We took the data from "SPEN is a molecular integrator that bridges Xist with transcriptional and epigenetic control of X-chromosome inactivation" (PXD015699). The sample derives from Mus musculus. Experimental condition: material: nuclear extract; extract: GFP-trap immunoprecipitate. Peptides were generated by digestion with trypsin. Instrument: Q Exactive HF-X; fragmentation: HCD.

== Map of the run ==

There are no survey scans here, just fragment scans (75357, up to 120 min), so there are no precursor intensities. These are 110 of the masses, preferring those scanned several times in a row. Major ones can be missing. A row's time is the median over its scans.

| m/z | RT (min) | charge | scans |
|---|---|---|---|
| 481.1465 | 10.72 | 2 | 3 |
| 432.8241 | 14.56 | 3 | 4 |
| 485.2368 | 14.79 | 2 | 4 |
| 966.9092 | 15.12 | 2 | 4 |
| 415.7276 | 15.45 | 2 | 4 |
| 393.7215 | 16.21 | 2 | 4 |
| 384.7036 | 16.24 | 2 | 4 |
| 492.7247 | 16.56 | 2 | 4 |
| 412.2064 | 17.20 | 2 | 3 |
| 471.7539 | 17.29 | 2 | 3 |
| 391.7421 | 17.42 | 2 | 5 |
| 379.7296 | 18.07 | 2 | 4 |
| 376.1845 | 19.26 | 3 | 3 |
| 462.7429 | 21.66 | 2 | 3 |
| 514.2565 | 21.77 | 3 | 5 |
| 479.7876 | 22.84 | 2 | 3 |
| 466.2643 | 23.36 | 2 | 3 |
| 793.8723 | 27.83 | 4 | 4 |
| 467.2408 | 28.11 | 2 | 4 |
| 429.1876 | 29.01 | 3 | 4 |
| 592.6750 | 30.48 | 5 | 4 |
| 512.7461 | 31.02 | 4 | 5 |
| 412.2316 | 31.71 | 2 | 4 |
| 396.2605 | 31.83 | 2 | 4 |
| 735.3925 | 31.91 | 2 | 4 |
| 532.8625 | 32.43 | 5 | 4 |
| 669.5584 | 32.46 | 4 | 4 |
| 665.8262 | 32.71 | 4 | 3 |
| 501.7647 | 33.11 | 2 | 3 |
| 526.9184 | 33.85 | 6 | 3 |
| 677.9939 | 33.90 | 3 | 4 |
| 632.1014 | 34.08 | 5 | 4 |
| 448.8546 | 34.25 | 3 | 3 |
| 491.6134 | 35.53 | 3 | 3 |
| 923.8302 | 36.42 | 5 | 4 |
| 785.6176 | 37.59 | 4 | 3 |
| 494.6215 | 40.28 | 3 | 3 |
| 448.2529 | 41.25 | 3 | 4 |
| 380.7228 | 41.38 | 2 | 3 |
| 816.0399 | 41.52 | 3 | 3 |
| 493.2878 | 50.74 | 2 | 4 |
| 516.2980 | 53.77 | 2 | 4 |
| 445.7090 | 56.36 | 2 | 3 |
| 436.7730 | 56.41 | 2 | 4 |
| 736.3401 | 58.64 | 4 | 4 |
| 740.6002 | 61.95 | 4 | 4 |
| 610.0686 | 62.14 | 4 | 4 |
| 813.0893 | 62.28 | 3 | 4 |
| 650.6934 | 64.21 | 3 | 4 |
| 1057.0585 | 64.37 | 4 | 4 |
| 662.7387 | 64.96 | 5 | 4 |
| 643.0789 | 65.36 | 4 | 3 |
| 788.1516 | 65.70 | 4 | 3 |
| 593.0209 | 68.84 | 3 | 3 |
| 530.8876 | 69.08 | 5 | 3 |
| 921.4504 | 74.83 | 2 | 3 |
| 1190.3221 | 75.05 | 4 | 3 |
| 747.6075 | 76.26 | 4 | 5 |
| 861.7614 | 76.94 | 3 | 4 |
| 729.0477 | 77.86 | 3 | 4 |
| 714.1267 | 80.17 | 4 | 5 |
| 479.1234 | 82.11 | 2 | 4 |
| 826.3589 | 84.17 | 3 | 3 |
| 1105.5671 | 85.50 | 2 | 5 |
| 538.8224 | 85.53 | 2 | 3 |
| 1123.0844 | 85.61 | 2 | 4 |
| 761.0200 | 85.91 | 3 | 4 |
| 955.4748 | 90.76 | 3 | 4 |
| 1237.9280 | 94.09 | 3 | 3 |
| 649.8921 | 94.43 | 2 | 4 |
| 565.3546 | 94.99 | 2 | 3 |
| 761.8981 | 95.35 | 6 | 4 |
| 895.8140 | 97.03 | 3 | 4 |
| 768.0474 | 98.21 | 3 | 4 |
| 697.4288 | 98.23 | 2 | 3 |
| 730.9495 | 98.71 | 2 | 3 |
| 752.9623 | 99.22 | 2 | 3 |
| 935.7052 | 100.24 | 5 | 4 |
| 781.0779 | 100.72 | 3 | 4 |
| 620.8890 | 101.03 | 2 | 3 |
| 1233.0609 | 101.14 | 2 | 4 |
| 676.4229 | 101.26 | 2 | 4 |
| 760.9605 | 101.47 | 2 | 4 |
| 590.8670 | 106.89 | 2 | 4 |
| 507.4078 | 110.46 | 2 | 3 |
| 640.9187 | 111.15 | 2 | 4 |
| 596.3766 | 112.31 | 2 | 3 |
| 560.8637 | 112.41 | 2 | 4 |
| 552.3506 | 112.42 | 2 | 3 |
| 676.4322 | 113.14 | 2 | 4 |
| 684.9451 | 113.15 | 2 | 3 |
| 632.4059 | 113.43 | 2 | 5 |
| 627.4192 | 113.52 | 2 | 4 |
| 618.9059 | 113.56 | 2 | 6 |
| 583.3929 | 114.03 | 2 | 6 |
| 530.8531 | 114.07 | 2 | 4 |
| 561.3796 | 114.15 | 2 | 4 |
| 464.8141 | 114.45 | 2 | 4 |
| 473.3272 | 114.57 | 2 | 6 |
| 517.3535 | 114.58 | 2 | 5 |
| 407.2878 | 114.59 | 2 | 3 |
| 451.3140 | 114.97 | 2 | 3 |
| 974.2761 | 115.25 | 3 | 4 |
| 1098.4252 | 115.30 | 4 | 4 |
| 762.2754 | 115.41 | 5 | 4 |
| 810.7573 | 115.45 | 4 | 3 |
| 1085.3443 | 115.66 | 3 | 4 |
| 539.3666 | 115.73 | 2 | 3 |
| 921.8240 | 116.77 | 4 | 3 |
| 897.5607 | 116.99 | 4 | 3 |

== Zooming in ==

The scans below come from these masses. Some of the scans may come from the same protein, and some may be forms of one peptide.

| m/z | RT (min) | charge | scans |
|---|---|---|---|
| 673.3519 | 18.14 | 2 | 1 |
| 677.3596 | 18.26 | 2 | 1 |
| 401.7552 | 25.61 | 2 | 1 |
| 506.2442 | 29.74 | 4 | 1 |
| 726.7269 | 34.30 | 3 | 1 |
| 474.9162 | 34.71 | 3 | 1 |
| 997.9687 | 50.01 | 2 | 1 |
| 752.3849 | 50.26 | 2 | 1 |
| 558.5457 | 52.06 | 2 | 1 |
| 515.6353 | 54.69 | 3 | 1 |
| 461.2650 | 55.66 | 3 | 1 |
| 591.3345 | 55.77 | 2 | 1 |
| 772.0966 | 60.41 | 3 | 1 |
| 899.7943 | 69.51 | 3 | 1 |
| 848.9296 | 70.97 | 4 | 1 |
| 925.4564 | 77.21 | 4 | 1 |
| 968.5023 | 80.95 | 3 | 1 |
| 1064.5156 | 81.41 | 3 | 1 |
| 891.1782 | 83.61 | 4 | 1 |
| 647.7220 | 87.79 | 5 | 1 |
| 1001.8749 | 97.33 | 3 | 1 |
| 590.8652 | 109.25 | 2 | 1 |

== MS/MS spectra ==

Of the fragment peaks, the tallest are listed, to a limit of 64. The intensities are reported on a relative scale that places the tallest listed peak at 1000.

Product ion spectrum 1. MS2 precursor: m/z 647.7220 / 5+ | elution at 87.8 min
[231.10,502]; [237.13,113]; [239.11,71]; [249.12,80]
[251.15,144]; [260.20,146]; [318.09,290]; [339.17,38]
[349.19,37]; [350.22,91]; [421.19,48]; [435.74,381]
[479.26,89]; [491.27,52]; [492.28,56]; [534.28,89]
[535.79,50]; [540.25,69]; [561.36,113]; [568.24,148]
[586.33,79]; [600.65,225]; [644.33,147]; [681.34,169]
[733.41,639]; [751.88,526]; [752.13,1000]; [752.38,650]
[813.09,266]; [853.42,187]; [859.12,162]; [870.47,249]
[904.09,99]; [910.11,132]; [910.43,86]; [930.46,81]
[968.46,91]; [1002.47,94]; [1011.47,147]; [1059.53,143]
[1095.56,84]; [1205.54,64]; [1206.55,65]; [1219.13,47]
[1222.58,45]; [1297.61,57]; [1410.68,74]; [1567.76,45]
Rank 1: TESDDLHTFLFEIRETTESLHGDISTLK (very likely, 90%)
Protein: Nuclear pore complex protein Nup214 (Nup214, Q80U93)
Peak labels: 231.10 (b2+), 260.20 (y2+), 318.09 (int. SDD), 435.74 (y8++), 492.28 (y9++), 535.79 (y10++), 561.36 (y5+), 600.65 (y16+++), 733.41 (y7+), 813.09 (y21+++), 870.47 (y8+), 1219.13 (y21++)

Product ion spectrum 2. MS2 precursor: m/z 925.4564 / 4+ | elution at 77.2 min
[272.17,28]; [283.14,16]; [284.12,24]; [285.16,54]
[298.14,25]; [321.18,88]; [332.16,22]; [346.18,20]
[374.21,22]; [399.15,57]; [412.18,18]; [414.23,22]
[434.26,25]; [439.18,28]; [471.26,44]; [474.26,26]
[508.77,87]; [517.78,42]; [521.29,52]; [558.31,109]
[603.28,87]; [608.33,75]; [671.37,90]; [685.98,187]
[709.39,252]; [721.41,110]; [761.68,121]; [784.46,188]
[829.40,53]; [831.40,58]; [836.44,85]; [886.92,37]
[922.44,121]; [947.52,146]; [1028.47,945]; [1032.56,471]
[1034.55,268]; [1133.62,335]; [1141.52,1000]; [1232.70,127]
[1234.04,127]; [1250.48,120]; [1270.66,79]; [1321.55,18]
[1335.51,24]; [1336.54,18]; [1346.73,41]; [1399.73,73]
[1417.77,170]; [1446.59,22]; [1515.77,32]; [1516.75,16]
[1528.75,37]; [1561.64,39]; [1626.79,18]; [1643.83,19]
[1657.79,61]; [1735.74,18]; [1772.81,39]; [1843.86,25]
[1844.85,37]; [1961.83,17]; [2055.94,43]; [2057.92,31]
Rank 1: KLGDGSLLYSVVNAPEPDADEEETHPVDLSSLSSK (near certain, 99%)
Protein: Bromodomain-containing protein 9 (Brd9, Q3UQU0)
Peak labels: 283.14 (int. NAP), 284.12 (int. PDA), 285.16 (int. VNA), 298.14 (int. APE), 321.18 (y3+), 399.15 (int. PDAD), 412.18 (int. NAPE), 414.23 (b4+), 434.26 (y4+), 439.18 (int. PEPD), 471.26 (b5+), 474.26 (b9++), 508.77 (b10-H2O++), 517.78 (b10++), 521.29 (y5+), 558.31 (b11-H2O++), 608.33 (y6+), 671.37 (b7+), 685.98 (y19+++), 709.39 (b14++), 721.41 (y7+), 784.46 (b8+), 829.40 (y15++), 836.44 (y8+), 886.92 (y16++), 922.44 (y17++), 947.52 (b9+), 1028.47 (y19++), 1032.56 (y10+), 1034.55 (b10+), 1133.62 (b11+), 1141.52 (y21++), 1232.70 (b12+), 1234.04 (y23++), 1270.66 (y12+), 1346.73 (b13+), 1417.77 (b14+), 1528.75 (y14+), 1657.79 (y15+), 1772.81 (y16+), 1843.86 (y17+), 1844.85 (y17+ iso1), 2055.94 (y19+)

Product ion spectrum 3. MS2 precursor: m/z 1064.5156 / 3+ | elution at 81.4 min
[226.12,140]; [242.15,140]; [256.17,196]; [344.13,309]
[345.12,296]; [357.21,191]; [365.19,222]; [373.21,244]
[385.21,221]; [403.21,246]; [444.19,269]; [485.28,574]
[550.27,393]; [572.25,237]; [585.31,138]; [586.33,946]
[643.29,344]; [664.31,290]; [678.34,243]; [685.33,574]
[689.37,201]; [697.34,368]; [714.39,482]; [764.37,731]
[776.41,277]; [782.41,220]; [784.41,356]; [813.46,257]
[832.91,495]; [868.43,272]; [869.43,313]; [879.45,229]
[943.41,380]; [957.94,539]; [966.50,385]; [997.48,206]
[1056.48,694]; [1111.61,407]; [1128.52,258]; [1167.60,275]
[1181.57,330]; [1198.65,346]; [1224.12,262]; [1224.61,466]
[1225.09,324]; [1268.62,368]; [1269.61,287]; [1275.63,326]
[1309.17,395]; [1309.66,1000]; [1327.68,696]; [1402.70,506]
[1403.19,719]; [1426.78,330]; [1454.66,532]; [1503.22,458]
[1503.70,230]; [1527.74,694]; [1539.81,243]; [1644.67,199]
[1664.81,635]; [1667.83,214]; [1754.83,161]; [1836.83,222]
Rank 1: SIPMRPADEMKVGDPLGESGGPVLDFMSMK (very likely, 90%)
Protein: Bromodomain-containing protein 9 (Brd9, Q3UQU0)
Peak labels: 365.19 (y3+), 585.31 (b5+), 643.29 (y5+), 678.34 (b12++), 764.37 (b14++), 832.91 (y16++), 868.43 (b8+), 869.43 (b16++), 997.48 (b9+), 1128.52 (b10+), 1181.57 (y11+), 1268.62 (y12+), 1454.66 (y14+), 1527.74 (b14+), 1664.81 (y16+), 1836.83 (y18+)

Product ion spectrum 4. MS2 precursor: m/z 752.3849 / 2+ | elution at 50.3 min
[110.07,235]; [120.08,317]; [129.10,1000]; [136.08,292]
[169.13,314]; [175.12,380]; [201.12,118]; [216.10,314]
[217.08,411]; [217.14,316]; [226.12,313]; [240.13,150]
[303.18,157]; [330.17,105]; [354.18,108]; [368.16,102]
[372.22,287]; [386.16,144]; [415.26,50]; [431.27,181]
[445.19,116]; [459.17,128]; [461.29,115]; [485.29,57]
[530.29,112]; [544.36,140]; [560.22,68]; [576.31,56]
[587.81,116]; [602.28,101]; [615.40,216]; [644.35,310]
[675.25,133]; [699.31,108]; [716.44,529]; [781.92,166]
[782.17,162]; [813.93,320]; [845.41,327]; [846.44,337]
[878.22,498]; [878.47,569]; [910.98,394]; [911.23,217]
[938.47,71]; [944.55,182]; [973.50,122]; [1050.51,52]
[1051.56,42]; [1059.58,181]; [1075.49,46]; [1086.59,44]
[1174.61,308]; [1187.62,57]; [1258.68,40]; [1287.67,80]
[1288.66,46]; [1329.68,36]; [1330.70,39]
Rank 1: TDLDDDITALKQR (near certain, 99%)
Protein: Parafibromin (Cdc73, Q8JZM7)
Peak labels: 175.12 (y1+), 217.08 (b2+), 303.18 (y2+), 330.17 (b3+), 415.26 (y7++), 431.27 (y3+), 445.19 (b4+), 459.17 (int. DLDD), 530.29 (y9++), 544.36 (y4+), 560.22 (b5+), 587.81 (y10++), 615.40 (y5+), 644.35 (y11++), 675.25 (b6+), 716.44 (y6+), 944.55 (y8+), 1059.58 (y9+), 1174.61 (y10+)

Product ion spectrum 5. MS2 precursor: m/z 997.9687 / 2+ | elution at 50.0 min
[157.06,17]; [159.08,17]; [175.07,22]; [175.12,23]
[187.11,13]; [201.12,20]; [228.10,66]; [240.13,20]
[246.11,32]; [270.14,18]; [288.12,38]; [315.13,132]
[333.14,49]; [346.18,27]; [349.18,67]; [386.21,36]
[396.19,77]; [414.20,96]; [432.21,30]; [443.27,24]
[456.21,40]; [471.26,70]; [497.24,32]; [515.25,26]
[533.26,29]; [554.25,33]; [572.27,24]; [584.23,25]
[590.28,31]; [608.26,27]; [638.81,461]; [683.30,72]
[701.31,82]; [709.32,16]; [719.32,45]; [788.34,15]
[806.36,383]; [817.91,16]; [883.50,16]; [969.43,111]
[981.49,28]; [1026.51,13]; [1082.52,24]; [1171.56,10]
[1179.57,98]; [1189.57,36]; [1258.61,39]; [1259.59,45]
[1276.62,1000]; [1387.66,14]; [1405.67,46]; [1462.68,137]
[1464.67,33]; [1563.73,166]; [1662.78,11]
Rank 1: SSASVTGEPPLYPTGSDSSR (near certain, 99%)
Protein: Nuclear pore complex protein Nup214 (Nup214, Q80U93)
Peak labels: 157.06 (b2-H2O+), 159.08 (int. SA), 175.07 (b2+), 175.12 (y1+), 187.11 (int. SV), 201.12 (int. VT), 228.10 (b3-H2O+), 246.11 (b3+), 288.12 (int. TGE), 315.13 (b4-H2O+), 333.14 (b4+), 349.18 (y3+), 414.20 (b5-H2O+), 432.21 (b5+), 471.26 (int. PPLY), 515.25 (b6-H2O+), 533.26 (b6+), 572.27 (b7-H2O+), 590.28 (b7+), 608.26 (y6+), 638.81 (y12++), 701.31 (b8-H2O+), 709.32 (y7+), 719.32 (b8+), 806.36 (y8+), 969.43 (y9+), 1026.51 (b11+), 1082.52 (y10+), 1171.56 (b12-H2O+), 1179.57 (y11+), 1189.57 (b12+), 1258.61 (y12-H2O+), 1259.59 (y12-NH3+), 1276.62 (y12+), 1387.66 (b14+), 1405.67 (y13+), 1462.68 (y14+), 1563.73 (y15+), 1662.78 (y16+)

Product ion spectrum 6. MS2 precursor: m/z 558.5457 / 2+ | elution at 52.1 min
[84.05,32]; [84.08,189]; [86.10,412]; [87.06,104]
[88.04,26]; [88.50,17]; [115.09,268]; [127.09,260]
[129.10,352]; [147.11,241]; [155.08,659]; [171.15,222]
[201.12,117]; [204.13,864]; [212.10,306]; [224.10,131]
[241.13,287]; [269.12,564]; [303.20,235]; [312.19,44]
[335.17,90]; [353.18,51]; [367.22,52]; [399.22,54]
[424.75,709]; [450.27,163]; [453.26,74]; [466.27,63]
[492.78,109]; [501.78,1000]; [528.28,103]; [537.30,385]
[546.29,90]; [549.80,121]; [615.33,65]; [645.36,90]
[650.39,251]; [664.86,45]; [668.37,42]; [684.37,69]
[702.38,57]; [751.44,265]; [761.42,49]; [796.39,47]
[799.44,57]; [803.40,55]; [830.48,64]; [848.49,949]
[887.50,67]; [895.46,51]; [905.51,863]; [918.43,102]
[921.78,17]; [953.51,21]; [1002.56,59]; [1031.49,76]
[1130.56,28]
Rank 1: unidentified
A peptide near this m/z would explain some peaks: GGPGPTLSFVGK/2 at m/z 558.81, with 147.11 (y1+), 204.13 (y2+), 212.10 (b3+), 269.12 (b4+), 303.20 (y3+), 450.27 (y4+), 537.30 (y5+), 650.39 (y6+), 751.44 (y7+), 848.49 (y8+), 905.51 (y9+), 1002.56 (y10+)

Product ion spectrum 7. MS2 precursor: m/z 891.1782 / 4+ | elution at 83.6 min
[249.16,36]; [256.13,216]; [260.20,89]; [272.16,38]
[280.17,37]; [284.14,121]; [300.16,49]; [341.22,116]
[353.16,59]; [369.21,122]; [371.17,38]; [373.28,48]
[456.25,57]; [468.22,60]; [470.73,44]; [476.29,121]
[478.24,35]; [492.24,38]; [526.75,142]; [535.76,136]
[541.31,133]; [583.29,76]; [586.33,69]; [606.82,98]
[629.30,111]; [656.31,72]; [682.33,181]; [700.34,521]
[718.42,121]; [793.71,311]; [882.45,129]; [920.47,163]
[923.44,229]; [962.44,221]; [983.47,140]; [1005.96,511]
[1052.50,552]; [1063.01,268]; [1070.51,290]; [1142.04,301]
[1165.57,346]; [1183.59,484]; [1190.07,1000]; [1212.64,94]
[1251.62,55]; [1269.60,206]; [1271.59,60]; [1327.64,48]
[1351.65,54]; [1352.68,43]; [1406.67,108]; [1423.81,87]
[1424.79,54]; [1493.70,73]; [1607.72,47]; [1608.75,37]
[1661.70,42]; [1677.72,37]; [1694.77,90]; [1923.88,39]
Rank 1: LYNHTAPWSLPSALSTQSNSHSFDSDLECLLK (near certain, 99%)
Protein: Nuclear pore complex protein Nup214 (Nup214, Q80U93)
Peak labels: 249.16 (a2+), 256.13 (int. PSA), 260.20 (y2+), 272.16 (int. SAL), 284.14 (int. PW), 353.16 (int. NHT), 369.21 (int. LPSA), 371.17 (int. PWS), 373.28 (y3+), 456.25 (int. PSALS), 476.29 (y4+), 492.24 (b8++), 526.75 (b9-H2O++), 535.76 (b9++), 583.29 (b10-H2O++), 629.30 (b5+), 682.33 (b6-H2O+), 700.34 (b6+), 718.42 (y6+), 793.71 (y22+++), 920.47 (y8+), 962.44 (y17++), 983.47 (b8+), 1005.96 (y18++), 1052.50 (b9-H2O+), 1070.51 (b9+), 1165.57 (b10-H2O+), 1183.59 (b10+), 1190.07 (y22++), 1269.60 (y11+), 1406.67 (y12+), 1493.70 (y13+), 1607.72 (y14+), 1677.72 (y15-NH3+), 1694.77 (y15+), 1923.88 (y17+)

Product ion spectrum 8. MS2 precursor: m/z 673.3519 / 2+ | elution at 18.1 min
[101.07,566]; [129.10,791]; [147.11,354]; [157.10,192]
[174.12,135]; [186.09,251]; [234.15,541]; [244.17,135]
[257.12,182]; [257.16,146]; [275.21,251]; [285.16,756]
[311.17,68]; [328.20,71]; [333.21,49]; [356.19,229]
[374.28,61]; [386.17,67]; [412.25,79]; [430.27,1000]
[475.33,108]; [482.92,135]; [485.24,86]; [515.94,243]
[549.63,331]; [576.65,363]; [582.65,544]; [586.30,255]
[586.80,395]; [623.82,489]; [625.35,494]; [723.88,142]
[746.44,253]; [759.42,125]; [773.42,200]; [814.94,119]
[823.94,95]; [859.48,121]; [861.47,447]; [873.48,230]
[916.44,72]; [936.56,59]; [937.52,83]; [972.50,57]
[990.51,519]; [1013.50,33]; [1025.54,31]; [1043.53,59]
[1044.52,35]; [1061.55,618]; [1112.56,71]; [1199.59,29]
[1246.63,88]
Rank 1: VGQAEDSTKPVSK (near certain, 99%)
Protein: Nuclear pore complex protein Nup214 (Nup214, Q80U93)
Peak labels: 101.07 (Q immonium), 129.10 (a2+), 147.11 (y1+), 157.10 (b2+), 186.09 (int. GQ), 234.15 (y2+), 257.12 (int. GQA), 257.16 (a3+), 285.16 (b3+), 328.20 (a4+), 333.21 (y3+), 356.19 (b4+), 386.17 (int. GQAE), 412.25 (y4-H2O+), 430.27 (y4+), 485.24 (b5+), 586.30 (y11-H2O++), 586.80 (y11-NH3++), 623.82 (y12++), 746.44 (y7+), 861.47 (y8+), 916.44 (b9+), 972.50 (y9-H2O+), 990.51 (y9+), 1013.50 (b10+), 1043.53 (y10-H2O+), 1044.52 (y10-NH3+), 1061.55 (y10+), 1112.56 (b11+), 1199.59 (b12+), 1246.63 (y12+)

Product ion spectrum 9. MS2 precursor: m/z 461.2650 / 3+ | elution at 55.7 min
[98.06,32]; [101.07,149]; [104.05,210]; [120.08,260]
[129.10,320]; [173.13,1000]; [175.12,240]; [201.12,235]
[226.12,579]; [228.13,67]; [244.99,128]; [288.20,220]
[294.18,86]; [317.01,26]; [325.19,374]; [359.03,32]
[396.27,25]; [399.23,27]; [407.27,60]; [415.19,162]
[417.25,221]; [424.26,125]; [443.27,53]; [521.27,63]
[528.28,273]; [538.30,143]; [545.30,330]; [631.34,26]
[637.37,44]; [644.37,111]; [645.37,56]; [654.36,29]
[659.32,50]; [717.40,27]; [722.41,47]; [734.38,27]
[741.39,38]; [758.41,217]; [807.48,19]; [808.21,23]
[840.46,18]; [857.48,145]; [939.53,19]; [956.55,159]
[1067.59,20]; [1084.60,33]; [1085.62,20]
Rank 1: TVPQVVNVQELR (near certain, 99%)
Protein: Nuclear pore complex protein Nup214 (Nup214, Q80U93)
Peak labels: 101.07 (Q immonium), 173.13 (a2+), 175.12 (y1+), 201.12 (b2+), 226.12 (int. PQ), 228.13 (int. QV), 288.20 (y2+), 325.19 (int. VPQ), 399.23 (y3-H2O+), 417.25 (y3+), 424.26 (int. VPQV), 528.28 (y4-NH3+), 538.30 (int. PQVVN), 545.30 (y4+), 637.37 (int. PQVVNV), 644.37 (y5+), 741.39 (y6-NH3+), 758.41 (y6+), 840.46 (y7-NH3+), 857.48 (y7+), 939.53 (y8-NH3+), 956.55 (y8+), 1067.59 (y9-NH3+), 1084.60 (y9+)
Apparently also in the isolation window: REEIMESVLFK/3 at m/z 460.91, with 294.18 (y2+), 407.27 (y3+), 415.19 (b3+), 659.32 (b5+), 722.41 (y6+)

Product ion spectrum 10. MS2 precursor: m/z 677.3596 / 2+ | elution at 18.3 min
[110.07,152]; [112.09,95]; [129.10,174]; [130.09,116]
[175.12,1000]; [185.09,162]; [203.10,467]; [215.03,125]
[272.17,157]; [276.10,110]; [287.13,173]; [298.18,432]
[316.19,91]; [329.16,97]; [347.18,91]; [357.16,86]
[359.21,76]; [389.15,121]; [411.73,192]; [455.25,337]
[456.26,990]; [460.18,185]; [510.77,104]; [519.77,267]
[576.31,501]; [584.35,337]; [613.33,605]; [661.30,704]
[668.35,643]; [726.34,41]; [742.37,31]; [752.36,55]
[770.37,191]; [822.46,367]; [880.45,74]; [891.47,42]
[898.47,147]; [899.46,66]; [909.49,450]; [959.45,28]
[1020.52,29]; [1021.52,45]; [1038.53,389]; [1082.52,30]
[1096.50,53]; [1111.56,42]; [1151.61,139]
Rank 1: TTIESHTKPSPR (near certain, 99%)
Protein: Nuclear pore complex protein Nup214 (Nup214, Q80U93)
Peak labels: 110.07 (H immonium), 112.09 (R-NH3 immonium), 175.12 (y1+), 185.09 (b2-H2O+), 203.10 (b2+), 272.17 (y2+), 298.18 (b3-H2O+), 316.19 (b3+), 359.21 (y3+), 411.73 (y7++), 455.25 (y8++), 456.26 (y4+), 510.77 (y9-H2O++), 519.77 (y9++), 576.31 (y10++), 584.35 (y5+), 668.35 (parent-H2O++), 742.37 (a7+), 752.36 (b7-H2O+), 770.37 (b7+), 822.46 (y7+), 880.45 (b8-H2O+), 891.47 (y8-H2O+), 898.47 (b8+), 909.49 (y8+), 1020.52 (y9-H2O+), 1038.53 (y9+), 1151.61 (y10+)

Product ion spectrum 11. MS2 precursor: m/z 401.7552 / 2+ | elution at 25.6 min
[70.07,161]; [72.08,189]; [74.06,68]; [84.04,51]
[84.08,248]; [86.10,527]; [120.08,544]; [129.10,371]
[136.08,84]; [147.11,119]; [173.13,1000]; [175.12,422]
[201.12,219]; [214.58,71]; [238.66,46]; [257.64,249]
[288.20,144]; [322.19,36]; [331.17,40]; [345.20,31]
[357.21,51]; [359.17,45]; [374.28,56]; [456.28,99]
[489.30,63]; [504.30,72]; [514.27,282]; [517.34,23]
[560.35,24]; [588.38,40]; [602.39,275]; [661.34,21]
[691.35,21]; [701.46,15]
Rank 1: TVLDKVK (near certain, 99%)
Protein: Pyrroline-5-carboxylate reductase 1, mitochondrial (Pycr1, Q922W5)
Peak labels: 72.08 (V immonium), 74.06 (a1+), 84.08 (K-NH3 immonium), 86.10 (L/I immonium), 129.10 (y1-H2O+), 147.11 (y1+), 173.13 (a2+), 201.12 (b2+), 357.21 (int. LDK), 374.28 (y3+), 456.28 (int. VLDK), 489.30 (y4+), 602.39 (y5+), 701.46 (y6+)

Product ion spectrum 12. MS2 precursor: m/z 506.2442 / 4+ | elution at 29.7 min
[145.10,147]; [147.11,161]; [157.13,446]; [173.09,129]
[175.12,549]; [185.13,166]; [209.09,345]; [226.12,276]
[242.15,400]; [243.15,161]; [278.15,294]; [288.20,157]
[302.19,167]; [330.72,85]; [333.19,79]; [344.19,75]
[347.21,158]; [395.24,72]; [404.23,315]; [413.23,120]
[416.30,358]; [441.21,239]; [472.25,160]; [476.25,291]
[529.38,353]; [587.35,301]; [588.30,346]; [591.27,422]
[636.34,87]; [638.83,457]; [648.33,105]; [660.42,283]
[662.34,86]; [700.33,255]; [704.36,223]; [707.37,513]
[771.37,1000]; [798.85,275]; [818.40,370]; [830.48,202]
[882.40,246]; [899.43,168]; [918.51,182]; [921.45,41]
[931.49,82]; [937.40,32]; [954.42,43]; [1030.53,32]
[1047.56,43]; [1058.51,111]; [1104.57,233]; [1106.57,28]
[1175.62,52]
Rank 1: KELDHEDSHLNLDETAR (near certain, 99%)
Protein: Bromodomain-containing protein 9 (Brd9, Q3UQU0)
Peak labels: 175.12 (y1+), 347.21 (y3+), 476.25 (y4+), 591.27 (y5+), 700.33 (y12++), 704.36 (y6+), 818.40 (y7+), 931.49 (y8+), 954.42 (b8+)
Apparently also in the isolation window: NKTAGEEEMIKIR/3 at m/z 506.94, with 243.15 (b2+), 288.20 (y2+), 344.19 (b3+), 416.30 (y3+), 472.25 (b5+), 529.38 (y4+), 660.42 (y5+), 918.51 (y7+), 1047.56 (y8+), 1104.57 (y9+), 1175.62 (y10+)

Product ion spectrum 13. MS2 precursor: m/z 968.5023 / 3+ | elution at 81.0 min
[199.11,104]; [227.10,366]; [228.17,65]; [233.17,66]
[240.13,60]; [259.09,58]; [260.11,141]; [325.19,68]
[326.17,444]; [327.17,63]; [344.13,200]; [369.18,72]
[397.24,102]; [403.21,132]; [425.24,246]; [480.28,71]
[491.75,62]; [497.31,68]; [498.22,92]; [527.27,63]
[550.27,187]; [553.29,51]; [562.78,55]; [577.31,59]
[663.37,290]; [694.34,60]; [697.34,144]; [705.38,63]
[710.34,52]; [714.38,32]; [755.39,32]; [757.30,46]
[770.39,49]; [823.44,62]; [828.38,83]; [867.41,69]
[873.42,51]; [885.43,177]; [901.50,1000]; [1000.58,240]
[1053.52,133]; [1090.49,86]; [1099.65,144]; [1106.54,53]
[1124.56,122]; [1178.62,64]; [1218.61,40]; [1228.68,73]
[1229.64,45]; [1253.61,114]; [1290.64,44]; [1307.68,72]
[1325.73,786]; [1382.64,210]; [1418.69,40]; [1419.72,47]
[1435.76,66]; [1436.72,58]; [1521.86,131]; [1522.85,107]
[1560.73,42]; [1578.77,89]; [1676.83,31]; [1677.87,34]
Rank 1: QAALLGSEDPAAEEPVPEVVPVQVETTK (near certain, 99%)
Protein: a variant or close relative of Bromodomain-containing protein 9 (Brd9, Q3UQU0)
Peak labels: 199.11 (int. EP-CO), 227.10 (int. EP), 240.13 (int. PAA), 259.09 (int. EE), 325.19 (int. PVQ), 326.17 (int. EPV), 369.18 (int. PAAE), 425.24 (int. VPEV), 480.28 (b5-NH3+), 497.31 (b5+), 498.22 (int. PAAEE), 577.31 (y5+), 663.37 (y12++), 705.38 (y6+), 770.39 (b8+), 867.41 (b9-H2O+), 885.43 (b9+), 901.50 (y8+), 1000.58 (y9+), 1053.52 (b11+), 1099.65 (y10+), 1106.54 (b12-H2O+), 1124.56 (b12+), 1228.68 (y11+), 1253.61 (b13+), 1325.73 (y12+), 1382.64 (b14+), 1521.86 (y14+), 1560.73 (b16-H2O+), 1578.77 (b16+)

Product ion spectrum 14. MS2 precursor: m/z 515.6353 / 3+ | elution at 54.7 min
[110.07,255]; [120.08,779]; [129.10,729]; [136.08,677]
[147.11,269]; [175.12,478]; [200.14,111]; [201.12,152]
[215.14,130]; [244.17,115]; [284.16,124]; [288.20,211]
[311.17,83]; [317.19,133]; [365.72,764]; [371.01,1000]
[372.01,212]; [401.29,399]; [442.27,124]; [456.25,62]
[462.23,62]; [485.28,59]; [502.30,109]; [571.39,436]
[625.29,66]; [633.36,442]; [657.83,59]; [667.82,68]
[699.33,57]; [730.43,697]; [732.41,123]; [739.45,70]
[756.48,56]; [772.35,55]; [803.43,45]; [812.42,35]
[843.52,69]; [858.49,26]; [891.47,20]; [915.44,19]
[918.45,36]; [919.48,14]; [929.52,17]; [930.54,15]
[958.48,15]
Rank 1: KGWGLRTLEFIPK (long shot, 30%)
Protein: Histone-lysine N-methyltransferase SETMAR (Setmar, Q80UJ9), if the peptide is right
Peak labels: 120.08 (F immonium), 129.10 (y1-H2O+), 147.11 (y1+), 244.17 (y2+), 317.19 (y5++), 502.30 (y8++), 633.36 (y5+)

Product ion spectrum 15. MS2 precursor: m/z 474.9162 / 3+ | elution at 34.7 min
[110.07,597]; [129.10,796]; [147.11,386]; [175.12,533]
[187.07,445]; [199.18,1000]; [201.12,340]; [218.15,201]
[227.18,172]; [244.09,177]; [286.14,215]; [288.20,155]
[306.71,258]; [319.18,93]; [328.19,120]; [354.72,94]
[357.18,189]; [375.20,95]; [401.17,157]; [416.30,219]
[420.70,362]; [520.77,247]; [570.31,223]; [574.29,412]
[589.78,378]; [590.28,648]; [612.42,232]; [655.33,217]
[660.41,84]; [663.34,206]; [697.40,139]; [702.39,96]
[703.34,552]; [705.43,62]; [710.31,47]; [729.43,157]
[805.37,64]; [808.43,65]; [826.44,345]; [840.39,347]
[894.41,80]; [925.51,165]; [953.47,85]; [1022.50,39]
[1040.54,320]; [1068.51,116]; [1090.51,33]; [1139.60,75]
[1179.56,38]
Rank 1: LLQDLHEAQAER (near certain, 99%)
Protein: Bromodomain-containing protein 9 (Brd9, Q3UQU0)
Peak labels: 110.07 (H immonium), 175.12 (y1+), 199.18 (a2+), 227.18 (b2+), 244.09 (int. QD), 357.18 (int. LQD), 375.20 (y3+), 420.70 (y7++), 574.29 (y5+), 589.78 (y10-H2O++), 590.28 (y10-NH3++), 655.33 (y11++), 702.39 (b6-H2O+), 703.34 (y6+), 840.39 (y7+), 953.47 (y8+), 1068.51 (y9+)
Apparently also in the isolation window: VGEVDVEQHTLAK/3 at m/z 475.58, with 147.11 (y1+), 218.15 (y2+), 286.14 (b3+), 697.40 (y6+), 826.44 (y7+), 925.51 (y8+), 1040.54 (y9+)

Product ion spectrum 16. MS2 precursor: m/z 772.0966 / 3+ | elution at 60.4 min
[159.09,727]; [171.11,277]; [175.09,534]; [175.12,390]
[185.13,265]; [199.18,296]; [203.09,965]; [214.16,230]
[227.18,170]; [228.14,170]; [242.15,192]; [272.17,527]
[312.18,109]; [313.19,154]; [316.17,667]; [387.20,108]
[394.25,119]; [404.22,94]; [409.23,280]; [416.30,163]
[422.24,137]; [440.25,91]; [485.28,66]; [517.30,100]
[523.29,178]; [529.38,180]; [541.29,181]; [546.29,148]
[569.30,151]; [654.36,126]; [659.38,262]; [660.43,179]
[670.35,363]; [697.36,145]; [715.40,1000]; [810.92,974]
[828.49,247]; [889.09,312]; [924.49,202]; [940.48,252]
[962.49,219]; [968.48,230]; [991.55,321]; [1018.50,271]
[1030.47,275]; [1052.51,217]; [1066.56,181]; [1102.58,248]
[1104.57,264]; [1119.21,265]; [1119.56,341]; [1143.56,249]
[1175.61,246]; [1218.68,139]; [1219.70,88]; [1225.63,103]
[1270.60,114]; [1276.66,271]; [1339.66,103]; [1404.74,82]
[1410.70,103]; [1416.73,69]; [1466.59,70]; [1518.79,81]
Rank 1: QLAVGKQNGTVVQYLPTLQEK (very likely, 90%)
Protein: Nuclear pore complex protein Nup214 (Nup214, Q80U93)
Peak labels: 214.16 (a2+), 242.15 (b2+), 313.19 (b3+), 394.25 (b4-H2O+), 404.22 (y3+), 517.30 (y4+), 659.38 (y11++), 715.40 (y6+), 828.49 (y7+), 991.55 (y8+), 1102.58 (y9-NH3+), 1218.68 (y10+)

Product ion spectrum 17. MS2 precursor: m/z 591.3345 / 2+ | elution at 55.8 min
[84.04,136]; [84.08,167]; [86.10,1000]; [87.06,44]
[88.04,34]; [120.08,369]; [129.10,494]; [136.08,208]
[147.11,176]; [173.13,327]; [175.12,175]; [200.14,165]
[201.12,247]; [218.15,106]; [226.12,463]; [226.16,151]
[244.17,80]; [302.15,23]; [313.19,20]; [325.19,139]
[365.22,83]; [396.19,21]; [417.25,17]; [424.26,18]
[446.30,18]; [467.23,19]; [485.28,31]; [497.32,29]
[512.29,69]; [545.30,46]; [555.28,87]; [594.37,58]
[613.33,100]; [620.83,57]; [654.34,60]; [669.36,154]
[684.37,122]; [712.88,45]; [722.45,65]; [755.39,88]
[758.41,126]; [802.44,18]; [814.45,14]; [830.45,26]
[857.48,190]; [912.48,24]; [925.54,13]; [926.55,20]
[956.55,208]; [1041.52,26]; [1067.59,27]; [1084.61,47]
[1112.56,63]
Against scan 9, this peptide measures about 200.12 Da lighter. Recurring here: scan 9's y1+, y3+, y4+, y6+, y7+, y8+ and y9+.
Rank 1: PQVVNVQELR (near certain, 99%)
Protein: Nuclear pore complex protein Nup214 (Nup214, Q80U93)
Peak labels: 84.04 (E-H2O immonium), 86.10 (L/I immonium), 87.06 (N immonium), 175.12 (y1+), 226.12 (b2+), 313.19 (int. VVN), 325.19 (b3+), 417.25 (y3+), 424.26 (b4+), 545.30 (y4+), 758.41 (y6+), 857.48 (y7+), 956.55 (y8+), 1067.59 (y9-NH3+), 1084.61 (y9+)

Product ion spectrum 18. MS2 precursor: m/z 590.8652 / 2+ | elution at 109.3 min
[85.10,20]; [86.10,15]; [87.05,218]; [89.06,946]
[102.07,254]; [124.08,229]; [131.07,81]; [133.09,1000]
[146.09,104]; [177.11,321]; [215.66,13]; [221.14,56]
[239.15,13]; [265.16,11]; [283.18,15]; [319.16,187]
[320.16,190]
Rank 1: no confident match

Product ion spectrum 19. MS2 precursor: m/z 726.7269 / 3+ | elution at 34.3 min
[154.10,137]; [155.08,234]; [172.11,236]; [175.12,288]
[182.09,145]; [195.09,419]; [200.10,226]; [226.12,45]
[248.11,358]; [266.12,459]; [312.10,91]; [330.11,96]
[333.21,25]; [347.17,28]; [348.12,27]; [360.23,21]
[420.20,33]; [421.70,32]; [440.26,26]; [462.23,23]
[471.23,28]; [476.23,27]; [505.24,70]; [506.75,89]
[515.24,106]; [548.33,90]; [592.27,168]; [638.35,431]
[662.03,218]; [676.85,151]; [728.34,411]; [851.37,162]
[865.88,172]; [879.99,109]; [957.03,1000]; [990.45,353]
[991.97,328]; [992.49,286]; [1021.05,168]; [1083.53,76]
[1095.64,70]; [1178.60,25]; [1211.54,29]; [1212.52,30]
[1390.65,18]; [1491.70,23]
Rank 1: HGAPGPSHTVAAPQAAAAAALRR (very likely, 90%)
Protein: Nuclear pore complex protein Nup214 (Nup214, Q80U93)
Peak labels: 155.08 (int. PG), 172.11 (int. QA-CO), 175.12 (y1+), 182.09 (b4++), 195.09 (b2+), 200.10 (int. QA), 226.12 (int. PQ), 248.11 (b3-H2O+), 266.12 (b3+), 420.20 (b5+), 421.70 (b9++), 462.23 (b10-H2O++), 471.23 (b10++), 476.23 (int. PGPSH), 506.75 (b11++), 548.33 (y11++), 638.35 (y20+++), 662.03 (y21+++), 879.99 (y18++), 957.03 (y20++), 1021.05 (y22++), 1083.53 (b12+), 1095.64 (y11+)

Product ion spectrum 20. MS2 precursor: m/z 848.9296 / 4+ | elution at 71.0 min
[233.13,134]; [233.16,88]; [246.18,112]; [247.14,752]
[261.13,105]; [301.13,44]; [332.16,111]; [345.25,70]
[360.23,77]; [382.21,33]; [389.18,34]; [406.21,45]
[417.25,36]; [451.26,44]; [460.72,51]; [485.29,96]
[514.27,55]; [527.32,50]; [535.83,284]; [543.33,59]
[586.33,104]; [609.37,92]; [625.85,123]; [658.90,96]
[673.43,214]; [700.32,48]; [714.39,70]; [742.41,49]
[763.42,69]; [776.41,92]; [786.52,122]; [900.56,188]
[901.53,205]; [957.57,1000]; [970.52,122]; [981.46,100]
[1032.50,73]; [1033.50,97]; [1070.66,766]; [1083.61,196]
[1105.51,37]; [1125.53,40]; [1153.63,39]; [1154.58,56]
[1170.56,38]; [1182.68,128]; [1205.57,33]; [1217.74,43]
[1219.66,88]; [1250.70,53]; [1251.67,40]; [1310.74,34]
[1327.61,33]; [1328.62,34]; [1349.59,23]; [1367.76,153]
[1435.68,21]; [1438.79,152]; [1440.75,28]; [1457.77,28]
Rank 1: TNNHIGGGAFGVDSPGLYANSLPPGATAAAAPGTLR (toss-up, 60%)
Protein: Inner nuclear membrane protein Man1 (Lemd3, Q9WU40), if the peptide is right
Peak labels: 543.33 (y5+), 625.85 (y14++), 1125.53 (b12+), 1153.63 (y13+), 1250.70 (y14+), 1327.61 (b14+), 1328.62 (b14+ iso1)

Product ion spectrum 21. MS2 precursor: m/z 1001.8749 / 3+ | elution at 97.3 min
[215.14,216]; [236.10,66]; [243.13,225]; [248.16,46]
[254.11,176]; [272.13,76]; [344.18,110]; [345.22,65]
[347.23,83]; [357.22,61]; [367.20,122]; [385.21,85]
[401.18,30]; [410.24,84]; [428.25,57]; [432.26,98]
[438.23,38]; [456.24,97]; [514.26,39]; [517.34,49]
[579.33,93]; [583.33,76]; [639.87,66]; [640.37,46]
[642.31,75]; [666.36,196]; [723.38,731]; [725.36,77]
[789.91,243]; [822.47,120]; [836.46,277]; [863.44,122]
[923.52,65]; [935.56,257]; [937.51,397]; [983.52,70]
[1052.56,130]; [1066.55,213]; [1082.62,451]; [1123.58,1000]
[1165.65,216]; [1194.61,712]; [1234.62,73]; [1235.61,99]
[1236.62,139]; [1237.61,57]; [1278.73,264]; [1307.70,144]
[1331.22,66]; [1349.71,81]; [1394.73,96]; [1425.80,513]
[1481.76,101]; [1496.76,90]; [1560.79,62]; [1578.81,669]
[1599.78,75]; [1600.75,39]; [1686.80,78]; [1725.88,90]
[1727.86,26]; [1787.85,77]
Rank 1: LETPPSKLGELLFPSSLAGETLGSFSGLR (near certain, 99%)
Protein: Nuclear pore complex protein Nup214 (Nup214, Q80U93)
Peak labels: 215.14 (a2+), 243.13 (b2+), 254.11 (int. PSS-H2O), 272.13 (int. PSS), 344.18 (b3+), 345.22 (y3+), 385.21 (int. PSSL), 410.24 (int. PPSK), 428.25 (int. KLGE), 432.26 (y4+), 456.24 (int. PSSLA), 579.33 (y5+), 583.33 (b11++), 639.87 (b12++), 666.36 (y6+), 723.38 (y7+), 789.91 (y16++), 836.46 (y8+), 863.44 (y17++), 923.52 (b9+), 937.51 (y9+), 1052.56 (b10+), 1066.55 (y10+), 1123.58 (y11+), 1165.65 (b11+), 1194.61 (y12+), 1278.73 (b12+), 1307.70 (y13+), 1349.71 (b27-H2O++), 1394.73 (y14+), 1425.80 (b13+), 1481.76 (y15+), 1578.81 (y16+), 1725.88 (y17+)

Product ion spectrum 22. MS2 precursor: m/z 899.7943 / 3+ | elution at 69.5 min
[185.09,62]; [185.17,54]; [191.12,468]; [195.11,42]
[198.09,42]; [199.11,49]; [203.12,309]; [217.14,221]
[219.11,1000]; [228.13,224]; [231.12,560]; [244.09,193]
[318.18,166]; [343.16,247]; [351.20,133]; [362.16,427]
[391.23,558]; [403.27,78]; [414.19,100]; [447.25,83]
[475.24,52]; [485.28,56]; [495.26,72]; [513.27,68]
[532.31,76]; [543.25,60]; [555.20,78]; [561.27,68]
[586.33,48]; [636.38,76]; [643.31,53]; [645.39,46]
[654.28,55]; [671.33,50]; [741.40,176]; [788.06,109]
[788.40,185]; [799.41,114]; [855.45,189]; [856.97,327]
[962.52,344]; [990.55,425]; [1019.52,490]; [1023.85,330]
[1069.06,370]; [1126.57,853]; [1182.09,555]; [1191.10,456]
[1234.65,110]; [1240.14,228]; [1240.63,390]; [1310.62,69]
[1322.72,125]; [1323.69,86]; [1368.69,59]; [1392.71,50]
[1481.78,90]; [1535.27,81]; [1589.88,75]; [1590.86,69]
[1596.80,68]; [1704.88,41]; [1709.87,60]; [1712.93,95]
Rank 1: FAVQDVNDVLDLEWDRHLEQKK (near certain, 99%)
Protein: Nuclear pore complex protein Nup214 (Nup214, Q80U93)
Peak labels: 191.12 (a2+), 219.11 (b2+), 228.13 (int. VQ), 244.09 (int. QD), 318.18 (b3+), 343.16 (int. VQD), 403.27 (y3+), 532.31 (y4+), 543.25 (b5-H2O+), 561.27 (b5+), 643.31 (b6-NH3+), 645.39 (y5+), 741.40 (y11++), 855.45 (y13++), 1019.52 (y16++), 1069.06 (y17++), 1126.57 (y18++), 1182.09 (y19-NH3++), 1240.14 (y20++), 1240.63 (y20++ iso1), 1368.69 (y10+), 1481.78 (y11+), 1596.80 (y12+), 1709.87 (y13+)
Apparently also in the isolation window: MVMIQDGPLPTGADKPLRITGDPFK/3 at m/z 899.81, with 231.12 (b2+), 362.16 (b3+), 391.23 (y3+), 475.24 (b4+), 1712.93 (y16+)

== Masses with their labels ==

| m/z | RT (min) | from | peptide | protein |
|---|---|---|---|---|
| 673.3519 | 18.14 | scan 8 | VGQAEDSTKPVSK | Nup214 |
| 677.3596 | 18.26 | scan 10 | TTIESHTKPSPR | Nup214 |
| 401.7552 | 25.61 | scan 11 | TVLDKVK | Pycr1 |
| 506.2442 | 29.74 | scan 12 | KELDHEDSHLNLDETAR | Brd9 |
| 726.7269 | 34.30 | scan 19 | HGAPGPSHTVAAPQAAAAAALRR | Nup214 |
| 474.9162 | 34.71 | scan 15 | LLQDLHEAQAER | Brd9 |
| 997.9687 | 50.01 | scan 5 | SSASVTGEPPLYPTGSDSSR | Nup214 |
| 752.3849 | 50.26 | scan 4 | TDLDDDITALKQR | Cdc73 |
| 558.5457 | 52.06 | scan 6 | unlabelled | - |
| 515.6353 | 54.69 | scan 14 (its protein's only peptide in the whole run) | KGWGLRTLEFIPK (only a guess) | Setmar, if the peptide is right (rests on one peptide) |
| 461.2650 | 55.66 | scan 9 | TVPQVVNVQELR | Nup214 |
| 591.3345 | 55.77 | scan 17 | PQVVNVQELR | Nup214 |
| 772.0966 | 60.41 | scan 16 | QLAVGKQNGTVVQYLPTLQEK | Nup214 |
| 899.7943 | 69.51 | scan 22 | FAVQDVNDVLDLEWDRHLEQKK | Nup214 |
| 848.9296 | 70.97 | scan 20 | TNNHIGGGAFGVDSPGLYANSLPPGATAAAAPGTLR (uncertain) | Lemd3, if the peptide is right |
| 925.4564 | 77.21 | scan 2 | KLGDGSLLYSVVNAPEPDADEEETHPVDLSSLSSK | Brd9 |
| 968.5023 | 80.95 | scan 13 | QAALLGSEDPAAEEPVPEVVPVQVETTK | a variant or close relative of Brd9 |
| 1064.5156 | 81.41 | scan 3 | SIPMRPADEMKVGDPLGESGGPVLDFMSMK | Brd9 |
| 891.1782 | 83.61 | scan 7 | LYNHTAPWSLPSALSTQSNSHSFDSDLECLLK | Nup214 |
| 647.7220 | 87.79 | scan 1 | TESDDLHTFLFEIRETTESLHGDISTLK | Nup214 |
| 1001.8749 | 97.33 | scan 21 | LETPPSKLGELLFPSSLAGETLGSFSGLR | Nup214 |
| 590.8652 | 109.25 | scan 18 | unlabelled | - |

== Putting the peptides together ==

- Scans 1, 5, 7, 8, 9, 10, 16, 17, 19, 21 and 22: 11 peptides of Nuclear pore complex protein Nup214 (Nup214, Q80U93). These scans cover residues 206-226, 489-508, 736-763, 817-838, 881-924, 1083-1105, 1124-1135 and 1322-1363 of its 2085 residues.
- Scans 2, 3, 12, 13 and 15: 5 peptides of Bromodomain-containing protein 9 (Brd9, Q3UQU0) or of its close relatives.